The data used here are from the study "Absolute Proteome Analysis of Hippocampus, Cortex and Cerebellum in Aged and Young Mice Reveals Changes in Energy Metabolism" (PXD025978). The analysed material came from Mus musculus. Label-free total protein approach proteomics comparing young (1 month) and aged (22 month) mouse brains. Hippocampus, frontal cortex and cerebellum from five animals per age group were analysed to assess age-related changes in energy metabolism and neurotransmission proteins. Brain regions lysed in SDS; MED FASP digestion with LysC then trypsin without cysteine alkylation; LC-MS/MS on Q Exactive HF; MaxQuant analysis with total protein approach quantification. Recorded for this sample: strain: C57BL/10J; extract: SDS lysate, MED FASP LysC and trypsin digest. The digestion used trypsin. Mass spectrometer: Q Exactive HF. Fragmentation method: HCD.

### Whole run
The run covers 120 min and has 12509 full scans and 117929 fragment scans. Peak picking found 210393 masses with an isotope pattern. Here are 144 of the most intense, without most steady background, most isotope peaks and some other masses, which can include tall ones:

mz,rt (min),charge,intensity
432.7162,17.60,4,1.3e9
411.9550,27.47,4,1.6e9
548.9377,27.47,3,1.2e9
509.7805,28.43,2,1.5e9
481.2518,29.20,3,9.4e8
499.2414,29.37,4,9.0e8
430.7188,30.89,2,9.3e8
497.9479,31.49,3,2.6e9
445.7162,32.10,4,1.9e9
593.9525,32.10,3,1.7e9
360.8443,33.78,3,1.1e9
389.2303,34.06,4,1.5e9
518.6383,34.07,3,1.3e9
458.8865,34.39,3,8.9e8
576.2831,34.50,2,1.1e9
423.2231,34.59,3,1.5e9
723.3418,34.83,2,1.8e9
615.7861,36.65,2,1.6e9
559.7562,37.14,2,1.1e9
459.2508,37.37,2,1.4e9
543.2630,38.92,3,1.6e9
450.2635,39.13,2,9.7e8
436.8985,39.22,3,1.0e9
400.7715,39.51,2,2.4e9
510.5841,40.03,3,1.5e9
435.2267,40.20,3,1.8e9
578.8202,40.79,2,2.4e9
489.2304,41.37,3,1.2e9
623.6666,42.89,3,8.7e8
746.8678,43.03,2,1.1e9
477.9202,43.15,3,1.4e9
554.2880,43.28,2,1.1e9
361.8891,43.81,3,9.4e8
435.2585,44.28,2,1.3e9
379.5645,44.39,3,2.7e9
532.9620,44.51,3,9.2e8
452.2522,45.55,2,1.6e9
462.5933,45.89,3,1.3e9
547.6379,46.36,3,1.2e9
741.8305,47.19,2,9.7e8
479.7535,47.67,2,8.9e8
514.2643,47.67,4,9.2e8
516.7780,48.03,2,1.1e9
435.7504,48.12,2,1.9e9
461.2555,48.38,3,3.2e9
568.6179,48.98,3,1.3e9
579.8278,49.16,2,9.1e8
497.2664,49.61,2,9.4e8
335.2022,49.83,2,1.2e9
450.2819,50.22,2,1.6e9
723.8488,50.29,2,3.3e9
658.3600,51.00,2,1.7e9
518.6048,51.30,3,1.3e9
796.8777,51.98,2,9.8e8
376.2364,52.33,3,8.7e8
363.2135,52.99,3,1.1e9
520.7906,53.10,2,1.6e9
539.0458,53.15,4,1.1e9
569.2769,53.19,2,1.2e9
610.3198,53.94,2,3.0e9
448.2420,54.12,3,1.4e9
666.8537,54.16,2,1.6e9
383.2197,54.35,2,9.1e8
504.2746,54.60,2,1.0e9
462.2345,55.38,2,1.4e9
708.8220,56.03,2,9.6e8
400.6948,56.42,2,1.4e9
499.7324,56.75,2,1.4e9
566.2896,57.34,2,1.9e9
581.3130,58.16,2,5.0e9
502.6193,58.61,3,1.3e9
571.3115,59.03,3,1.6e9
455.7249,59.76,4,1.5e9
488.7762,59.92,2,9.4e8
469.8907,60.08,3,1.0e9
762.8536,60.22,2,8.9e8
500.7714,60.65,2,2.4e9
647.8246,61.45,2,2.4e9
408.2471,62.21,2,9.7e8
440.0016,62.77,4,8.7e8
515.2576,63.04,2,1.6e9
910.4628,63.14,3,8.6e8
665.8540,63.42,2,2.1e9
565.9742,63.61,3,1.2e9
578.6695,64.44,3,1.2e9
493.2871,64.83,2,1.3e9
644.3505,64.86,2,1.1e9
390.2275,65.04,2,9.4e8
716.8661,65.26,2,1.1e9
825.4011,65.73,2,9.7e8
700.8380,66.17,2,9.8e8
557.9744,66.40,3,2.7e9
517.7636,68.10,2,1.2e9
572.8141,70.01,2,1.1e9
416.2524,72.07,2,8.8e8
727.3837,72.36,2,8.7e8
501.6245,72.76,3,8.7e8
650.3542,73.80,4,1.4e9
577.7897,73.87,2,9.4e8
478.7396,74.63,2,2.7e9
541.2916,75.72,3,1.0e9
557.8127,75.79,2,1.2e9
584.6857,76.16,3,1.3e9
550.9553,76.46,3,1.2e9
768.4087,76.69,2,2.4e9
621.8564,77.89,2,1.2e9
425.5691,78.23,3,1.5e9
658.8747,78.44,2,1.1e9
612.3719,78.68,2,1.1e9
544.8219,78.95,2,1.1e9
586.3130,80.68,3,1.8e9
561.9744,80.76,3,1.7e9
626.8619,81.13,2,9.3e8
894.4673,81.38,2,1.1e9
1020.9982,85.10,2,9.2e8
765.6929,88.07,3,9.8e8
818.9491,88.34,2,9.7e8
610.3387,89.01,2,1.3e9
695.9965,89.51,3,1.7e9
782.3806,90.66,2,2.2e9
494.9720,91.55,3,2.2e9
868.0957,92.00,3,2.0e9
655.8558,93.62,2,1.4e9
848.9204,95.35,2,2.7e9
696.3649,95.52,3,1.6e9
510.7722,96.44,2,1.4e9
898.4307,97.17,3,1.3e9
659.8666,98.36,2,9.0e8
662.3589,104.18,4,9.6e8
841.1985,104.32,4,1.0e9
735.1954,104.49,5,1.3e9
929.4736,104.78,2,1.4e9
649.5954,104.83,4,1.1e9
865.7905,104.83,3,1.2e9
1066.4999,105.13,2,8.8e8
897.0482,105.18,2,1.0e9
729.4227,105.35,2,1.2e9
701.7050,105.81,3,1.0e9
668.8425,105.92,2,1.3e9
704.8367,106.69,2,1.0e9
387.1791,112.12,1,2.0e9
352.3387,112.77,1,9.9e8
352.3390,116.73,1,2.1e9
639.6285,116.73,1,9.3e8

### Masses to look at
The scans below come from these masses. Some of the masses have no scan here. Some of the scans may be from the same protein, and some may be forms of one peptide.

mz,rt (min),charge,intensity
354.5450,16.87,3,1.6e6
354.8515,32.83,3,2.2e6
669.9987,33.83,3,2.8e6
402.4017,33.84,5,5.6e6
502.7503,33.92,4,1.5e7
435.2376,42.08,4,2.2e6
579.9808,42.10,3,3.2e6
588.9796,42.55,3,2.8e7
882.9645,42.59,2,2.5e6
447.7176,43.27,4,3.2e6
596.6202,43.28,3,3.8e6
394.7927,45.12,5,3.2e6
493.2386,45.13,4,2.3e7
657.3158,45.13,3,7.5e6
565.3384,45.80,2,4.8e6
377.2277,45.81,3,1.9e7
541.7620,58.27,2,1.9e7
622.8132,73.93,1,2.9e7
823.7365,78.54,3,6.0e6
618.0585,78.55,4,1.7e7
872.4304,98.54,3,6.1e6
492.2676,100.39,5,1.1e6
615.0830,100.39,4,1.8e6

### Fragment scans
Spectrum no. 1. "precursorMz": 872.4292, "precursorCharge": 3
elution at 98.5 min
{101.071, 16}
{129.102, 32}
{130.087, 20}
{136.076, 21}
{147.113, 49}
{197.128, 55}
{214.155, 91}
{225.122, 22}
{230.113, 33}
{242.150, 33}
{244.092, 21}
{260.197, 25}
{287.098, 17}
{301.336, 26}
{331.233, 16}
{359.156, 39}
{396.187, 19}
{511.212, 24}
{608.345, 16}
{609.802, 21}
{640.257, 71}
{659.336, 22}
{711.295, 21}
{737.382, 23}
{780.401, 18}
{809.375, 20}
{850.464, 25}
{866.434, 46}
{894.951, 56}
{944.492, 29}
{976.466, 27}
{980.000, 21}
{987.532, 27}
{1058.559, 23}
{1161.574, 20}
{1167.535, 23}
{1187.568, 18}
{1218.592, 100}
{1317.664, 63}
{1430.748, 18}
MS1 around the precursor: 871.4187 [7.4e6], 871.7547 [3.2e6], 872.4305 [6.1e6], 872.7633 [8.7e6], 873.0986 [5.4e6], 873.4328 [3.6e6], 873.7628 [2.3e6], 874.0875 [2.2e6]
Peak labels: 147.113 -> y1; 260.197 -> y2; 331.233 -> y3; 608.345 -> y5; 737.382 -> y6; 850.464 -> y7; 987.532 -> y8; 1058.559 -> y9; 1161.574 -> y10; 1218.592 -> y11; 609.802 -> y11(2+); 1317.664 -> y12; 659.336 -> y12(2+); 1430.748 -> y13; 780.401 -> y14(2+); 894.951 -> y16(2+); 944.492 -> y17(2+); 980.000 -> y18(2+); 1187.568 -> y22(2+); 242.150 -> b2; 129.102 -> y1-H2O; 130.087 -> y1-NH3; 225.122 -> b2-NH3; 396.187 -> b4-H2O; 511.212 -> b5-NH3; 640.257 -> b6-NH3; 711.295 -> b7-NH3; 809.375 -> b8-H2O; 1167.535 -> b11-H2O; 101.071 -> a1; 214.155 -> a2; 866.434 -> precursor-H2O(3+); 230.113 -> int TQ; 244.092 -> int NE; 287.098 -> int GDN; 359.156 -> int TQE; 136.076 -> imm(Y)
Hits:
- QLGDNEAVTQEIVGCAHLENYALK (0.99)
Source protein: Vacuolar protein sorting-associated protein VTA1 homolog (Vta1, Q9CR26)

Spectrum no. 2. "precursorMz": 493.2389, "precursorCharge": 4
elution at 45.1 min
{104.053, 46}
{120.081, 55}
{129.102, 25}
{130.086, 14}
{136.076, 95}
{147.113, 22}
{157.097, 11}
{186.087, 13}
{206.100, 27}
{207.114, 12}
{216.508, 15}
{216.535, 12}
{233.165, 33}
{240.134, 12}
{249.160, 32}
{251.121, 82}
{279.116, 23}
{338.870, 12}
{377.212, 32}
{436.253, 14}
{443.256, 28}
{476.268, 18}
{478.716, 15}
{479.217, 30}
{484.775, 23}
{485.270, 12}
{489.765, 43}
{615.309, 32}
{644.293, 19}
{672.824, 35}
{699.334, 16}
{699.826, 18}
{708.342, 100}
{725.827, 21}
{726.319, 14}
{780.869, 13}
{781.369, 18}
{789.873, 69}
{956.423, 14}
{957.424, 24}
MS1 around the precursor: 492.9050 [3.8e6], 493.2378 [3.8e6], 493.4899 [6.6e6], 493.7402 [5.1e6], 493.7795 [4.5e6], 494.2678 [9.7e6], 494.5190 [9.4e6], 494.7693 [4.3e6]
Peak labels: 147.113 -> y1; 436.253 -> y7(2+); 615.309 -> y10(2+); 672.824 -> y11(2+); 708.342 -> y12(2+); 789.873 -> y13(2+); 279.116 -> b2; 129.102 -> y1-H2O; 130.086 -> y1-NH3; 699.334 -> y12-H2O(2+); 699.826 -> y12-NH3(2+); 780.869 -> y13-H2O(2+); 251.121 -> a2; 104.053 -> imm(M); 120.081 -> imm(F); 136.076 -> imm(Y); 781.369 -> y13-H2O(2+) iso1
Hits:
- MFLYADNEDRAGRFHK (0.90)
Source protein: Vacuolar protein sorting-associated protein VTA1 homolog (Vta1, Q9CR26)

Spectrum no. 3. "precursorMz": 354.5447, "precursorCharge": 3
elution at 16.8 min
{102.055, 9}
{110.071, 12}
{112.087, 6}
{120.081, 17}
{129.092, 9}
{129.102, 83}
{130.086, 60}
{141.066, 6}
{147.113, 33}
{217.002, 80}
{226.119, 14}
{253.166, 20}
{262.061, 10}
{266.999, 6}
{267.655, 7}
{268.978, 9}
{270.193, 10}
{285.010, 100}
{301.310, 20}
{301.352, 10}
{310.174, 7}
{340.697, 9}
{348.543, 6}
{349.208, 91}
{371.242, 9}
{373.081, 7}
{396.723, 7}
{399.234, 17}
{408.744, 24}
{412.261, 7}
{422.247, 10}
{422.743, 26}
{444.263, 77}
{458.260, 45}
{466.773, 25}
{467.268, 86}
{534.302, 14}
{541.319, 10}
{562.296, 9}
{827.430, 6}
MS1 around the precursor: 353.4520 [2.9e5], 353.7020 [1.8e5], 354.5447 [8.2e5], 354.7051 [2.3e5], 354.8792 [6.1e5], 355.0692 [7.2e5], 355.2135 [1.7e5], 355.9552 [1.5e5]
Peak labels: 147.113 -> y1; 396.723 -> y7(2+); 270.193 -> b2; 412.261 -> b4; 349.208 -> b6(2+); 422.743 -> b7(2+); 458.260 -> b8(2+); 129.102 -> y1-H2O; 130.086 -> y1-NH3; 253.166 -> b2-NH3; 340.697 -> b6-NH3(2+); 348.543 -> precursor-H2O(3+); 102.055 -> imm(E); 112.087 -> imm(R-NH3); 120.081 -> imm(F)
Hits:
- LRAAERFAK (0.99)
Source protein: Staphylococcal nuclease domain-containing protein 1 (Snd1, Q78PY7)

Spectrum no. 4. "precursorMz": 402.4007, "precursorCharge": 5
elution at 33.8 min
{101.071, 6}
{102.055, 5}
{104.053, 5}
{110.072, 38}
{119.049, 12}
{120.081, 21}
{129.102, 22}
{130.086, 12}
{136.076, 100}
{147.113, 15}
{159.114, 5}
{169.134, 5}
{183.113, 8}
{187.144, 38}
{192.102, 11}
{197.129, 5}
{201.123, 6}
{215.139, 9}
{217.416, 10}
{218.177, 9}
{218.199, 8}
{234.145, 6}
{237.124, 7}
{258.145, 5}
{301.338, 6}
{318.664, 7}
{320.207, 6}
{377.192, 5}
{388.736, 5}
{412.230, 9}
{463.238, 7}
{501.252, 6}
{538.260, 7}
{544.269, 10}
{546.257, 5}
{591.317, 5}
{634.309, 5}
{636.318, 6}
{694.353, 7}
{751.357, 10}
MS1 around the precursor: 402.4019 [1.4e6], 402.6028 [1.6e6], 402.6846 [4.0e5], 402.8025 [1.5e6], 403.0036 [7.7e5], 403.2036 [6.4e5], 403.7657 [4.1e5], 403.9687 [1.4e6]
Peak labels: 147.113 -> y1; 412.230 -> y3; 636.318 -> y5; 318.664 -> y5(2+); 694.353 -> y11(2+); 463.238 -> y11(3+); 501.252 -> y12(3+); 544.269 -> y13(3+); 129.102 -> y1-H2O; 130.086 -> y1-NH3; 258.145 -> y2-NH3; 237.124 -> a2; 187.144 -> int TI-CO; 197.129 -> int TI-H2O; 215.139 -> int TI; 101.071 -> imm(Q); 102.055 -> imm(E); 110.072 -> imm(H); 120.081 -> imm(F); 136.076 -> imm(Y)
Hits:
- YTIENPRHFVDSHHQK (0.90)
Source protein: Staphylococcal nuclease domain-containing protein 1 (Snd1, Q78PY7)

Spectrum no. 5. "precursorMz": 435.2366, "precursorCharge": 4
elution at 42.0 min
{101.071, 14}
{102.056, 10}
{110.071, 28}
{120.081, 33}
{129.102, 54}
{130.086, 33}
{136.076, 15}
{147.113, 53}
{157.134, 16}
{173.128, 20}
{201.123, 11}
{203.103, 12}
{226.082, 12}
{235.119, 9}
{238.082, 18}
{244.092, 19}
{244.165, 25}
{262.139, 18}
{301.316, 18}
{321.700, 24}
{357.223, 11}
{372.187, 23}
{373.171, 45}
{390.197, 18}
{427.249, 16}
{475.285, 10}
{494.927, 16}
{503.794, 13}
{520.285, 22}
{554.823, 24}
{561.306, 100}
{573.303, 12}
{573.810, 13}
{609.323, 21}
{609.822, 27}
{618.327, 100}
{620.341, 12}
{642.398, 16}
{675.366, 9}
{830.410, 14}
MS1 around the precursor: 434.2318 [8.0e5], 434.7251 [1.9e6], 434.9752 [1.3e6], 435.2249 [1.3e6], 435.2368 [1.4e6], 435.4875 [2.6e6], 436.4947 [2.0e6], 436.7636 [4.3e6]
Peak labels: 147.113 -> y1; 262.139 -> y2; 390.197 -> y3; 201.123 -> b2; 357.223 -> b3; 475.285 -> b8(2+); 503.794 -> b9(2+); 561.306 -> b10(2+); 618.327 -> b11(2+); 129.102 -> y1-H2O; 130.086 -> y1-NH3; 372.187 -> y3-H2O; 373.171 -> y3-NH3; 609.323 -> b11-H2O(2+); 173.128 -> a2; 244.092 -> int QD; 101.071 -> imm(Q); 102.056 -> imm(E); 609.822 -> b11-H2O(2+) iso1
Hits:
- SIRPPRLEGDNIQDK (0.99)
Source protein: Staphylococcal nuclease domain-containing protein 1 (Snd1, Q78PY7)

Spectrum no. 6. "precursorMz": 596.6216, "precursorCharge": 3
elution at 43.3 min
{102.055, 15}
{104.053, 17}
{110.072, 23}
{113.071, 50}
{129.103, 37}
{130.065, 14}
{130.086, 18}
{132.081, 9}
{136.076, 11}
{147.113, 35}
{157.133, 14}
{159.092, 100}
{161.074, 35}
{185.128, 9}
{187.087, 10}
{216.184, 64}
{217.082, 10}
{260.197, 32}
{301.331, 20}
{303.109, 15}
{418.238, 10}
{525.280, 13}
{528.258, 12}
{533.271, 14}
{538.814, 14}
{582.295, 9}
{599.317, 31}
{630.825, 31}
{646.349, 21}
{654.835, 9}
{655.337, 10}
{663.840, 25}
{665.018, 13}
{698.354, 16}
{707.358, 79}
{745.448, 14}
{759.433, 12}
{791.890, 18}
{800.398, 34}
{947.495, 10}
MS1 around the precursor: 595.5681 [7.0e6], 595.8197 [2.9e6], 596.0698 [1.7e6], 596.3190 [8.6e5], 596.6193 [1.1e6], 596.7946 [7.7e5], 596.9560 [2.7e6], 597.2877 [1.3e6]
Peak labels: 147.113 -> y1; 260.197 -> y2; 599.317 -> y11(2+); 663.840 -> y12(2+); 707.358 -> y13(2+); 800.398 -> y14(2+); 129.103 -> y1-H2O; 130.086 -> y1-NH3; 654.835 -> y12-H2O(2+); 698.354 -> y13-H2O(2+); 791.890 -> y14-NH3(2+); 161.074 -> a2; 217.082 -> int SE; 102.055 -> imm(E); 104.053 -> imm(M); 110.072 -> imm(H); 159.092 -> imm(W); 655.337 -> y12-H2O(2+) iso1
Hits:
- GMWSEGNGSHTIRDLK (0.90)
Source protein: Staphylococcal nuclease domain-containing protein 1 (Snd1, Q78PY7)

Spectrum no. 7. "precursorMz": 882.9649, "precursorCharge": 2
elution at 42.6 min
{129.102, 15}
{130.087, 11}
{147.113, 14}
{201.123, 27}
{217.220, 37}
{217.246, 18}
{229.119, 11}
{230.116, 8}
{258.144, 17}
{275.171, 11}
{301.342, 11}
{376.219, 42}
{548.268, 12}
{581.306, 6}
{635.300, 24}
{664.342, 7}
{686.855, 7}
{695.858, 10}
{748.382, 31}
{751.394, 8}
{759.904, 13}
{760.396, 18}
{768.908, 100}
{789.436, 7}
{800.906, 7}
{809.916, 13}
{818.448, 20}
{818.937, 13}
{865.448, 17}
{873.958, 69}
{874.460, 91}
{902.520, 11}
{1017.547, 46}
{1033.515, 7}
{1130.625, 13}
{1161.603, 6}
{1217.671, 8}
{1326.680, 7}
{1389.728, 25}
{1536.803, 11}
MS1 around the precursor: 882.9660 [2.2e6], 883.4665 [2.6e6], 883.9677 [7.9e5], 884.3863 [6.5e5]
Peak labels: 147.113 -> y1; 275.171 -> y2; 376.219 -> y3; 548.268 -> y5; 635.300 -> y6; 748.382 -> y7; 1033.515 -> y10; 1326.680 -> y12; 1536.803 -> y14; 768.908 -> y14(2+); 818.448 -> y15(2+); 229.119 -> b2; 902.520 -> b8; 1017.547 -> b9; 1130.625 -> b10; 1217.671 -> b11; 1389.728 -> b13; 809.916 -> b15(2+); 129.102 -> y1-H2O; 130.087 -> y1-NH3; 258.144 -> y2-NH3; 759.904 -> y14-H2O(2+); 760.396 -> y14-NH3(2+); 686.855 -> b13-NH3(2+); 800.906 -> b15-H2O(2+); 201.123 -> a2; 873.958 -> precursor-H2O(2+); 874.460 -> precursor-NH3(2+); 230.116 -> int TQ
Hits:
- EVPIHRVADISGDTQK (0.99)
Source protein: Staphylococcal nuclease domain-containing protein 1 (Snd1, Q78PY7)

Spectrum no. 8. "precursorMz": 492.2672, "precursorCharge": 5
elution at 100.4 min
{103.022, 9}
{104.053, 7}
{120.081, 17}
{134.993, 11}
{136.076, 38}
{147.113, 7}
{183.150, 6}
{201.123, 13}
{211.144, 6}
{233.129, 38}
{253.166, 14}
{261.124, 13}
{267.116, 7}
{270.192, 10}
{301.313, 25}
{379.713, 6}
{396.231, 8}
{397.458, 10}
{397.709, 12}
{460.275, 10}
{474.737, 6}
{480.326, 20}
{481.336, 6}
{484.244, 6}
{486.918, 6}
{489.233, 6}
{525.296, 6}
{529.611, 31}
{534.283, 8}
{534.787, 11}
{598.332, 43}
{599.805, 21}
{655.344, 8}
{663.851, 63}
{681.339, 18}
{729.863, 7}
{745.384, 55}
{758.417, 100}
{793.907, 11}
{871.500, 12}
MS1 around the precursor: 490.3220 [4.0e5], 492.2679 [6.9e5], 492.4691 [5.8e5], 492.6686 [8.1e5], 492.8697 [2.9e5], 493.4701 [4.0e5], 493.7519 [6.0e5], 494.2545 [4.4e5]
Peak labels: 147.113 -> y1; 460.275 -> y7(2+); 598.332 -> y9(2+); 663.851 -> y10(2+); 745.384 -> y11(2+); 793.907 -> y12(2+); 529.611 -> y12(3+); 270.192 -> b2; 480.326 -> b4; 758.417 -> b6; 379.713 -> b6(2+); 871.500 -> b7; 681.339 -> b16(3+); 655.344 -> y10-NH3(2+); 253.166 -> b2-NH3; 183.150 -> int PL-CO; 211.144 -> int PL; 233.129 -> int PY-CO; 261.124 -> int PY; 489.233 -> int PLYD; 104.053 -> imm(M); 120.081 -> imm(F); 136.076 -> imm(Y)
Hits:
- LRPLYDIPYMFEAREFLRK (0.99)
Source protein: Staphylococcal nuclease domain-containing protein 1 (Snd1, Q78PY7)

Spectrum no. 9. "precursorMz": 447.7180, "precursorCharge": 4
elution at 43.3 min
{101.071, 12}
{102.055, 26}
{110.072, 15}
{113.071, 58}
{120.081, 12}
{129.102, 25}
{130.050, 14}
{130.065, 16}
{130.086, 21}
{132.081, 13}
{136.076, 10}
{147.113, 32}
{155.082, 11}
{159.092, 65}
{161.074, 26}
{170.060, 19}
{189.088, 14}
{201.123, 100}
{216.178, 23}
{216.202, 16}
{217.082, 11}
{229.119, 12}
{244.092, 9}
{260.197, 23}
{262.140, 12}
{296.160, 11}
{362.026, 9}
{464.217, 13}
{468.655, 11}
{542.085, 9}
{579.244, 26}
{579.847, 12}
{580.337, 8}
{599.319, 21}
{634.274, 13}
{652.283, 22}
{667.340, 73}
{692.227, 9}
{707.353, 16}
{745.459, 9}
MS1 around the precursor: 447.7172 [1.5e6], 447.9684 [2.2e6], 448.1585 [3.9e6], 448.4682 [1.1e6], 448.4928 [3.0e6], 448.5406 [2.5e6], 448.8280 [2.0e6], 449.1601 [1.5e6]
Same neutral mass as scan 6, at another charge and at about the same time. The peaks in common include that scan's y1, y2, y11(2+) and y13(2+).
Peak labels: 147.113 -> y1; 260.197 -> y2; 745.459 -> y6; 599.319 -> y11(2+); 707.353 -> y13(2+); 129.102 -> y1-H2O; 130.086 -> y1-NH3; 161.074 -> a2; 102.055 -> imm(E); 110.072 -> imm(H); 159.092 -> imm(W)
Hits:
- GMWSEGNGSHTIRDLK (0.90)
Source protein: Staphylococcal nuclease domain-containing protein 1 (Snd1, Q78PY7)

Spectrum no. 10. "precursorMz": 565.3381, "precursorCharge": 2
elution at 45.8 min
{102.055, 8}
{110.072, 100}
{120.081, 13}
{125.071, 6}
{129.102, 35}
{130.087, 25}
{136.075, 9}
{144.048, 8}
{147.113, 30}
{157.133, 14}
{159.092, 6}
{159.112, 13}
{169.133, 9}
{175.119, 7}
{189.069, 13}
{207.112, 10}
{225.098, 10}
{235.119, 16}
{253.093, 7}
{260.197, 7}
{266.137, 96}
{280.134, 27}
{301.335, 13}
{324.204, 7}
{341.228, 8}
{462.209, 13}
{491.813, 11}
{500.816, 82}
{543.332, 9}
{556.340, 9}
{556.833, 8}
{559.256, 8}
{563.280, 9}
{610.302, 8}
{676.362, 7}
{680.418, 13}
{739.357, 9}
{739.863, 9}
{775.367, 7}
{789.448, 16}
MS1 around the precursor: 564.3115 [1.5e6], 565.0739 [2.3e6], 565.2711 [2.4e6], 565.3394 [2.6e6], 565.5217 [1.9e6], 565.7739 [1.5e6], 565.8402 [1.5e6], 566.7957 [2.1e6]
Peak labels: 563.280 -> y5; 676.362 -> y6; 789.448 -> y7; 341.228 -> b3; 491.813 -> b9(2+); 324.204 -> b3-NH3; 157.133 -> a2; 556.340 -> precursor-H2O(2+); 556.833 -> precursor-NH3(2+); 102.055 -> imm(E)
Hits:
- ALRLLTTGRE (0.90)
Source protein: Vacuolar protein sorting-associated protein VTA1 homolog (Vta1, Q9CR26)

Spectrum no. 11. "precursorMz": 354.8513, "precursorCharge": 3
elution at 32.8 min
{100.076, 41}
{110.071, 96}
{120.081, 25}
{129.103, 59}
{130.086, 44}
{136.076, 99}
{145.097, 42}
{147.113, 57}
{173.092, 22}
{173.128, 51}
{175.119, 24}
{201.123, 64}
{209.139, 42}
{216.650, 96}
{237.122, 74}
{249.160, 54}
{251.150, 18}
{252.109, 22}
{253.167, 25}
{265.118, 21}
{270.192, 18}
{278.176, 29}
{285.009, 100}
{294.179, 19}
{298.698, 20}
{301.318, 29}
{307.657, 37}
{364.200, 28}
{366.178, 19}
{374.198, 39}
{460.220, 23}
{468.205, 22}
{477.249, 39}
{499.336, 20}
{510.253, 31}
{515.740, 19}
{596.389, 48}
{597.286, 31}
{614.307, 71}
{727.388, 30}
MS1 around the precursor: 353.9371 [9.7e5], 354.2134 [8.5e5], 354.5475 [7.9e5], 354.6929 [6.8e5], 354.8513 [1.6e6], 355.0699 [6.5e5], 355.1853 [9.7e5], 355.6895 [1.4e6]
Peak labels: 147.113 -> y1; 477.249 -> y4; 614.307 -> y5; 307.657 -> y5(2+); 727.388 -> y6; 364.200 -> y6(2+); 173.092 -> b2; 129.103 -> y1-H2O; 130.086 -> y1-NH3; 460.220 -> y4-NH3; 597.286 -> y5-NH3; 145.097 -> a2; 468.205 -> int IHNC; 110.071 -> imm(H); 136.076 -> imm(Y)
Hits:
- ATYIHNCLK (0.99)
Source protein: Vacuolar protein sorting-associated protein VTA1 homolog (Vta1, Q9CR26)

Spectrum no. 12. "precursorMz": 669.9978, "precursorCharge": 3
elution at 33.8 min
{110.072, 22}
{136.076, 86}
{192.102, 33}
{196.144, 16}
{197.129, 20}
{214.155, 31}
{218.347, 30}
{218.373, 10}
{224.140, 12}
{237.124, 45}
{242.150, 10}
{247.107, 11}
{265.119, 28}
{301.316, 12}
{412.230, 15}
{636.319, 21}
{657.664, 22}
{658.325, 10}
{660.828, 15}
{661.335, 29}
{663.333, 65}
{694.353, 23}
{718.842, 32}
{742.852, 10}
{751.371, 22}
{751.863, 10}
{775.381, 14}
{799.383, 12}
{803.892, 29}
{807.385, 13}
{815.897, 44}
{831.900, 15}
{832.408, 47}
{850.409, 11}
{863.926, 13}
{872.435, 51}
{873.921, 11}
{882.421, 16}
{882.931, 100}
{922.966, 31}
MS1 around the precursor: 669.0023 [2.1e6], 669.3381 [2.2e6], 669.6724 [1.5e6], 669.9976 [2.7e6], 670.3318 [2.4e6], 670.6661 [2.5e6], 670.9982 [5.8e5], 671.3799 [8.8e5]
The same neutral mass as scan 4, at another charge and at about the same time. Recurring here: that scan's y3, y5 and y11(2+).
Peak labels: 412.230 -> y3; 636.319 -> y5; 850.409 -> y7; 694.353 -> y11(2+); 751.371 -> y12(2+); 815.897 -> y13(2+); 872.435 -> y14(2+); 922.966 -> y15(2+); 265.119 -> b2; 832.408 -> y7-H2O; 742.852 -> y12-NH3(2+); 807.385 -> y13-NH3(2+); 863.926 -> y14-NH3(2+); 247.107 -> b2-H2O; 237.124 -> a2; 110.072 -> imm(H); 136.076 -> imm(Y)
Hits:
- YTIENPRHFVDSHHQK (0.99)
Source protein: Staphylococcal nuclease domain-containing protein 1 (Snd1, Q78PY7)

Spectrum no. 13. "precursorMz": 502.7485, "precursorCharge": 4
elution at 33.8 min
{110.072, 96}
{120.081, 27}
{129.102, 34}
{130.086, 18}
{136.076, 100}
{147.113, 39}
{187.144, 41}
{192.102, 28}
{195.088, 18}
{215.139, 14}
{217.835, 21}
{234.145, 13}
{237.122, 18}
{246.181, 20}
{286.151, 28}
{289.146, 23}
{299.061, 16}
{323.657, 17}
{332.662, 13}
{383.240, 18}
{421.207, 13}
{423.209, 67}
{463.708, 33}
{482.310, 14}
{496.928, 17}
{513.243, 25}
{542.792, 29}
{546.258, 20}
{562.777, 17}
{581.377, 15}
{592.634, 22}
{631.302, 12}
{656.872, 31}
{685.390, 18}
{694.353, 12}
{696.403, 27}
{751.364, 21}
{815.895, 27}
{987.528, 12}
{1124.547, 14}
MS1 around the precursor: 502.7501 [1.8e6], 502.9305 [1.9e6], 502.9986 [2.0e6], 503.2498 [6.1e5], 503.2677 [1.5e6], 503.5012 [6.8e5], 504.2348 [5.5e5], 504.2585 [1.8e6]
Same neutral mass as scan 12, in a different charge state and at about the same time. Recurring here: scan 12's y11(2+), y12(2+) and y13(2+).
Peak labels: 147.113 -> y1; 694.353 -> y11(2+); 751.364 -> y12(2+); 815.895 -> y13(2+); 129.102 -> y1-H2O; 130.086 -> y1-NH3; 237.122 -> a2; 110.072 -> imm(H); 120.081 -> imm(F); 136.076 -> imm(Y)
Hits:
- YTIENPRHFVDSHHQK (0.80)
Source protein: Staphylococcal nuclease domain-containing protein 1 (Snd1, Q78PY7), if the peptide is right

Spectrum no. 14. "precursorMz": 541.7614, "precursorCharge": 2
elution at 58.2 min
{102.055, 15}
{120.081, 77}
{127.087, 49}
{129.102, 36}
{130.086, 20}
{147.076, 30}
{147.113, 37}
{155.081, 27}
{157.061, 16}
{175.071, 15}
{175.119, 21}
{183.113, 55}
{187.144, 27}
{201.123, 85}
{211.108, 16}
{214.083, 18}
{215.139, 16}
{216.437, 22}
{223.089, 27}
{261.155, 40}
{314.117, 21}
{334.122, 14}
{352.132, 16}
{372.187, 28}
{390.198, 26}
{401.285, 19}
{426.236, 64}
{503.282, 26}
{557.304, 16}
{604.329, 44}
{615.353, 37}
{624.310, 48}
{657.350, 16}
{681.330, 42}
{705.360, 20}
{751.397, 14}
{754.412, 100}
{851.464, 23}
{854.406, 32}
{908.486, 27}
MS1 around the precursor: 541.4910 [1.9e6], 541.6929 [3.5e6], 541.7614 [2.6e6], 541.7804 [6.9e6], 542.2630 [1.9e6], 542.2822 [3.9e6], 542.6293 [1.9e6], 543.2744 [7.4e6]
Peak labels: 147.113 -> y1; 261.155 -> y2; 390.198 -> y3; 503.282 -> y4; 604.329 -> y5; 751.397 -> y6; 854.406 -> y7; 129.102 -> y1-H2O; 130.086 -> y1-NH3; 372.187 -> y3-H2O; 211.108 -> b2-H2O; 314.117 -> b3-H2O; 102.055 -> a1; 201.123 -> a2; 334.122 -> int CFT-H2O; 352.132 -> int CFT; 120.081 -> imm(F)
Hits:
- EVCFTIENK (0.99)
Source protein: Staphylococcal nuclease domain-containing protein 1 (Snd1, Q78PY7)

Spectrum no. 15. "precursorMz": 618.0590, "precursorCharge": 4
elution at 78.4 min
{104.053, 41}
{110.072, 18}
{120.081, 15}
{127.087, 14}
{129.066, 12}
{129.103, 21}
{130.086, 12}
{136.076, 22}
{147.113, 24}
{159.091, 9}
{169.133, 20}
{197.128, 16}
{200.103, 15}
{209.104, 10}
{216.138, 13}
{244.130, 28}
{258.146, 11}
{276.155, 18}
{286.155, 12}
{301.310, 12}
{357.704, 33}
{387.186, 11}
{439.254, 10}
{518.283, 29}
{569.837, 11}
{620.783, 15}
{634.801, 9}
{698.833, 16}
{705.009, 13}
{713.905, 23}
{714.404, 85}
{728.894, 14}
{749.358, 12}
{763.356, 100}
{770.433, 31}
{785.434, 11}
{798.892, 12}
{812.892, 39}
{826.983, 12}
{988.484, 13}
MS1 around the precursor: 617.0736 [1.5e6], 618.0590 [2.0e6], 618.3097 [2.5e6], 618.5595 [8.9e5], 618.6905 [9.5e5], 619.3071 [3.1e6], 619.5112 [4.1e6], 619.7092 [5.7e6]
Peak labels: 147.113 -> y1; 276.155 -> y2; 518.283 -> y4; 714.404 -> y6; 357.704 -> y6(2+); 988.484 -> y16(2+); 705.009 -> y17(3+); 286.155 -> b2; 698.833 -> b11(2+); 763.356 -> b12(2+); 812.892 -> b13(2+); 129.103 -> y1-H2O; 130.086 -> y1-NH3; 258.146 -> y2-H2O; 387.186 -> y3-H2O; 169.133 -> int PV-CO; 197.128 -> int PV; 209.104 -> int AH; 439.254 -> int PVLE; 104.053 -> imm(M); 110.072 -> imm(H); 136.076 -> imm(Y); 159.091 -> imm(W)
Hits:
- VWAHYEERPVEEVMPVLEEK (0.99)
Source protein: Staphylococcal nuclease domain-containing protein 1 (Snd1, Q78PY7)

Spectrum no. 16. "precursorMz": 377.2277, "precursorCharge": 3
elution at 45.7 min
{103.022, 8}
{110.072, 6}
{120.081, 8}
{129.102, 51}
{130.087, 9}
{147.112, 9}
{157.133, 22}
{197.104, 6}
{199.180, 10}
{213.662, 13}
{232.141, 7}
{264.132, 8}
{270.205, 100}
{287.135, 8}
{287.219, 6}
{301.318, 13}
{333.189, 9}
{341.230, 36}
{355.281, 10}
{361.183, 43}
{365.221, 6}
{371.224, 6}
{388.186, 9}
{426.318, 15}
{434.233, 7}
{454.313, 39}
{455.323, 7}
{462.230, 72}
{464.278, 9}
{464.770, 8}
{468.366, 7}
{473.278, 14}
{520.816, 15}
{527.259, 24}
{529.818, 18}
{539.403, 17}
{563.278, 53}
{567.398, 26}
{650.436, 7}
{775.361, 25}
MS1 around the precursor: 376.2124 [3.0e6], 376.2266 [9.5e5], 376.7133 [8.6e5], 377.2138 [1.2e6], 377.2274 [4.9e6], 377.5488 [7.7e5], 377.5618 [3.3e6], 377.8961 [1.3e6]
Peak labels: 361.183 -> y3; 462.230 -> y4; 563.278 -> y5; 473.278 -> y8(2+); 529.818 -> y9(2+); 341.230 -> b3; 454.313 -> b4; 567.398 -> b5; 287.135 -> y2-NH3; 520.816 -> y9-H2O(2+); 650.436 -> b6-H2O; 157.133 -> a2; 426.318 -> a4; 539.403 -> a5; 371.224 -> precursor-H2O(3+)
Hits:
- ALRLLTTGRE (0.99)
Source protein: Vacuolar protein sorting-associated protein VTA1 homolog (Vta1, Q9CR26)

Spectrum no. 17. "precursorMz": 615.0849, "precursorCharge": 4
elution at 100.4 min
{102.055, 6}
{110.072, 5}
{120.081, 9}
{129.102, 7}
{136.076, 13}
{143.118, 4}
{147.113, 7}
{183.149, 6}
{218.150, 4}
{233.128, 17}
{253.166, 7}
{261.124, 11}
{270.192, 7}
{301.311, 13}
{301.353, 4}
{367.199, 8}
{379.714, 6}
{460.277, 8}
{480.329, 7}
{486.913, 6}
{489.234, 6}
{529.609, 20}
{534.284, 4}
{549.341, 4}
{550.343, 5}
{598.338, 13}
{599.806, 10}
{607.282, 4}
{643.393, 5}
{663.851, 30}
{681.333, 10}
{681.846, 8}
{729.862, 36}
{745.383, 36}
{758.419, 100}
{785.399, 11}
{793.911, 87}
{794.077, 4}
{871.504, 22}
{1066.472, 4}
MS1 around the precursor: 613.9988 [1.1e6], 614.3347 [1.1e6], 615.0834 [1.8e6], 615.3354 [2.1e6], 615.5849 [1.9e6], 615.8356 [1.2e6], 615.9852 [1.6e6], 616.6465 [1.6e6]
The same neutral mass as scan 8, in a different charge state and at about the same time. Shared peaks include that scan's b7, y1, y7(2+), y9(2+), y10(2+), y11(2+), y12(2+) and y12(3+).
Peak labels: 147.113 -> y1; 460.277 -> y7(2+); 598.338 -> y9(2+); 663.851 -> y10(2+); 745.383 -> y11(2+); 793.911 -> y12(2+); 529.609 -> y12(3+); 270.192 -> b2; 480.329 -> b4; 643.393 -> b5; 758.419 -> b6; 379.714 -> b6(2+); 871.504 -> b7; 129.102 -> y1-H2O; 785.399 -> y12-NH3(2+); 253.166 -> b2-NH3; 233.128 -> int PY-CO; 261.124 -> int PY; 489.234 -> int PLYD; 102.055 -> imm(E); 120.081 -> imm(F); 136.076 -> imm(Y)
Hits:
- LRPLYDIPYMFEAREFLRK (0.99)
Source protein: Staphylococcal nuclease domain-containing protein 1 (Snd1, Q78PY7)

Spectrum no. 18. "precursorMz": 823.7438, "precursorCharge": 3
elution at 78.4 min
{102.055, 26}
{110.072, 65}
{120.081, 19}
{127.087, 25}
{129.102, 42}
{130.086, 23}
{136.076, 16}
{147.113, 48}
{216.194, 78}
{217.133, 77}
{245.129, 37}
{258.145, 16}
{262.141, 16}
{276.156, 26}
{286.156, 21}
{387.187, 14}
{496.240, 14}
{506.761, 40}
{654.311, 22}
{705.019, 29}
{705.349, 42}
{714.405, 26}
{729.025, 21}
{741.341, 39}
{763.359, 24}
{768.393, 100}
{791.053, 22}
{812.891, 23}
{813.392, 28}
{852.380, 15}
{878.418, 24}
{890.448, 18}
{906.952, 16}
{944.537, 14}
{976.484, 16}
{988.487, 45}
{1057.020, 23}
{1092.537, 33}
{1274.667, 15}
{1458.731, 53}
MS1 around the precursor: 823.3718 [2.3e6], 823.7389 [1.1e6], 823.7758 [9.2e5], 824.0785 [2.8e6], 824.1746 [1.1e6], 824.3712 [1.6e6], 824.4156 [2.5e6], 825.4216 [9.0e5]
Same neutral mass as scan 15, in a different charge state and at about the same time. The peaks in common include that scan's b2, b12(2+), b13(2+), y1, y2, y6, y16(2+) and y17(3+).
Peak labels: 147.113 -> y1; 276.156 -> y2; 714.405 -> y6; 906.952 -> y15(2+); 988.487 -> y16(2+); 1057.020 -> y17(2+); 705.019 -> y17(3+); 1092.537 -> y18(2+); 286.156 -> b2; 763.359 -> b12(2+); 812.891 -> b13(2+); 878.418 -> b14(2+); 976.484 -> b16(2+); 129.102 -> y1-H2O; 130.086 -> y1-NH3; 258.145 -> y2-H2O; 387.187 -> y3-H2O; 102.055 -> imm(E); 110.072 -> imm(H); 136.076 -> imm(Y); 705.349 -> y17(3+) iso1; 813.392 -> b13(2+) iso1
Hits:
- VWAHYEERPVEEVMPVLEEK (0.99)
Source protein: Staphylococcal nuclease domain-containing protein 1 (Snd1, Q78PY7)

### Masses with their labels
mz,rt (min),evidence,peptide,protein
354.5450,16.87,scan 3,LRAAERFAK,Snd1
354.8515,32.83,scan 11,ATYIHNCLK,Vta1
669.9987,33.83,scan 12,YTIENPRHFVDSHHQK,Snd1
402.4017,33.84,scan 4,YTIENPRHFVDSHHQK,Snd1
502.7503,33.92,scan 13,YTIENPRHFVDSHHQK (uncertain),"Snd1, if the peptide is right"
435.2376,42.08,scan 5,SIRPPRLEGDNIQDK,Snd1
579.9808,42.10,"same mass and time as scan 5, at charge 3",SIRPPRLEGDNIQDK,Snd1
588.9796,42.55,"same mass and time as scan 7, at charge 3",EVPIHRVADISGDTQK,Snd1
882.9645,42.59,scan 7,EVPIHRVADISGDTQK,Snd1
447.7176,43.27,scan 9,GMWSEGNGSHTIRDLK,Snd1
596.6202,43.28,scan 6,GMWSEGNGSHTIRDLK,Snd1
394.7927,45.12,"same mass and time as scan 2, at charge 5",MFLYADNEDRAGRFHK,Vta1
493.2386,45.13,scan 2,MFLYADNEDRAGRFHK,Vta1
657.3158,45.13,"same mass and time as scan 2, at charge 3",MFLYADNEDRAGRFHK,Vta1
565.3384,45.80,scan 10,ALRLLTTGRE,Vta1
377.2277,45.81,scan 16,ALRLLTTGRE,Vta1
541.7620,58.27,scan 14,EVCFTIENK,Snd1
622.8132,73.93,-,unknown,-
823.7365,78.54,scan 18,VWAHYEERPVEEVMPVLEEK,Snd1
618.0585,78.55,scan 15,VWAHYEERPVEEVMPVLEEK,Snd1
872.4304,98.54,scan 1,QLGDNEAVTQEIVGCAHLENYALK,Vta1
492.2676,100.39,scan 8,LRPLYDIPYMFEAREFLRK,Snd1
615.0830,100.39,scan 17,LRPLYDIPYMFEAREFLRK,Snd1

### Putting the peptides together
- Scans 1, 2, 10, 11 and 16: 4 peptides of Vacuolar protein sorting-associated protein VTA1 homolog (Vta1, Q9CR26). These scans cover residues 73-112, 149-157 and 300-309 of its 309 residues.
- Scans 3, 4, 5, 6, 7, 8, 9, 12, 14, 15, 17 and 18: 8 peptides of Staphylococcal nuclease domain-containing protein 1 (Snd1, Q78PY7). These scans cover residues 94-102, 162-193, 311-319, 372-386, 390-408, 498-513 and 657-676 of its 910 residues. Scan 13 may belong here too.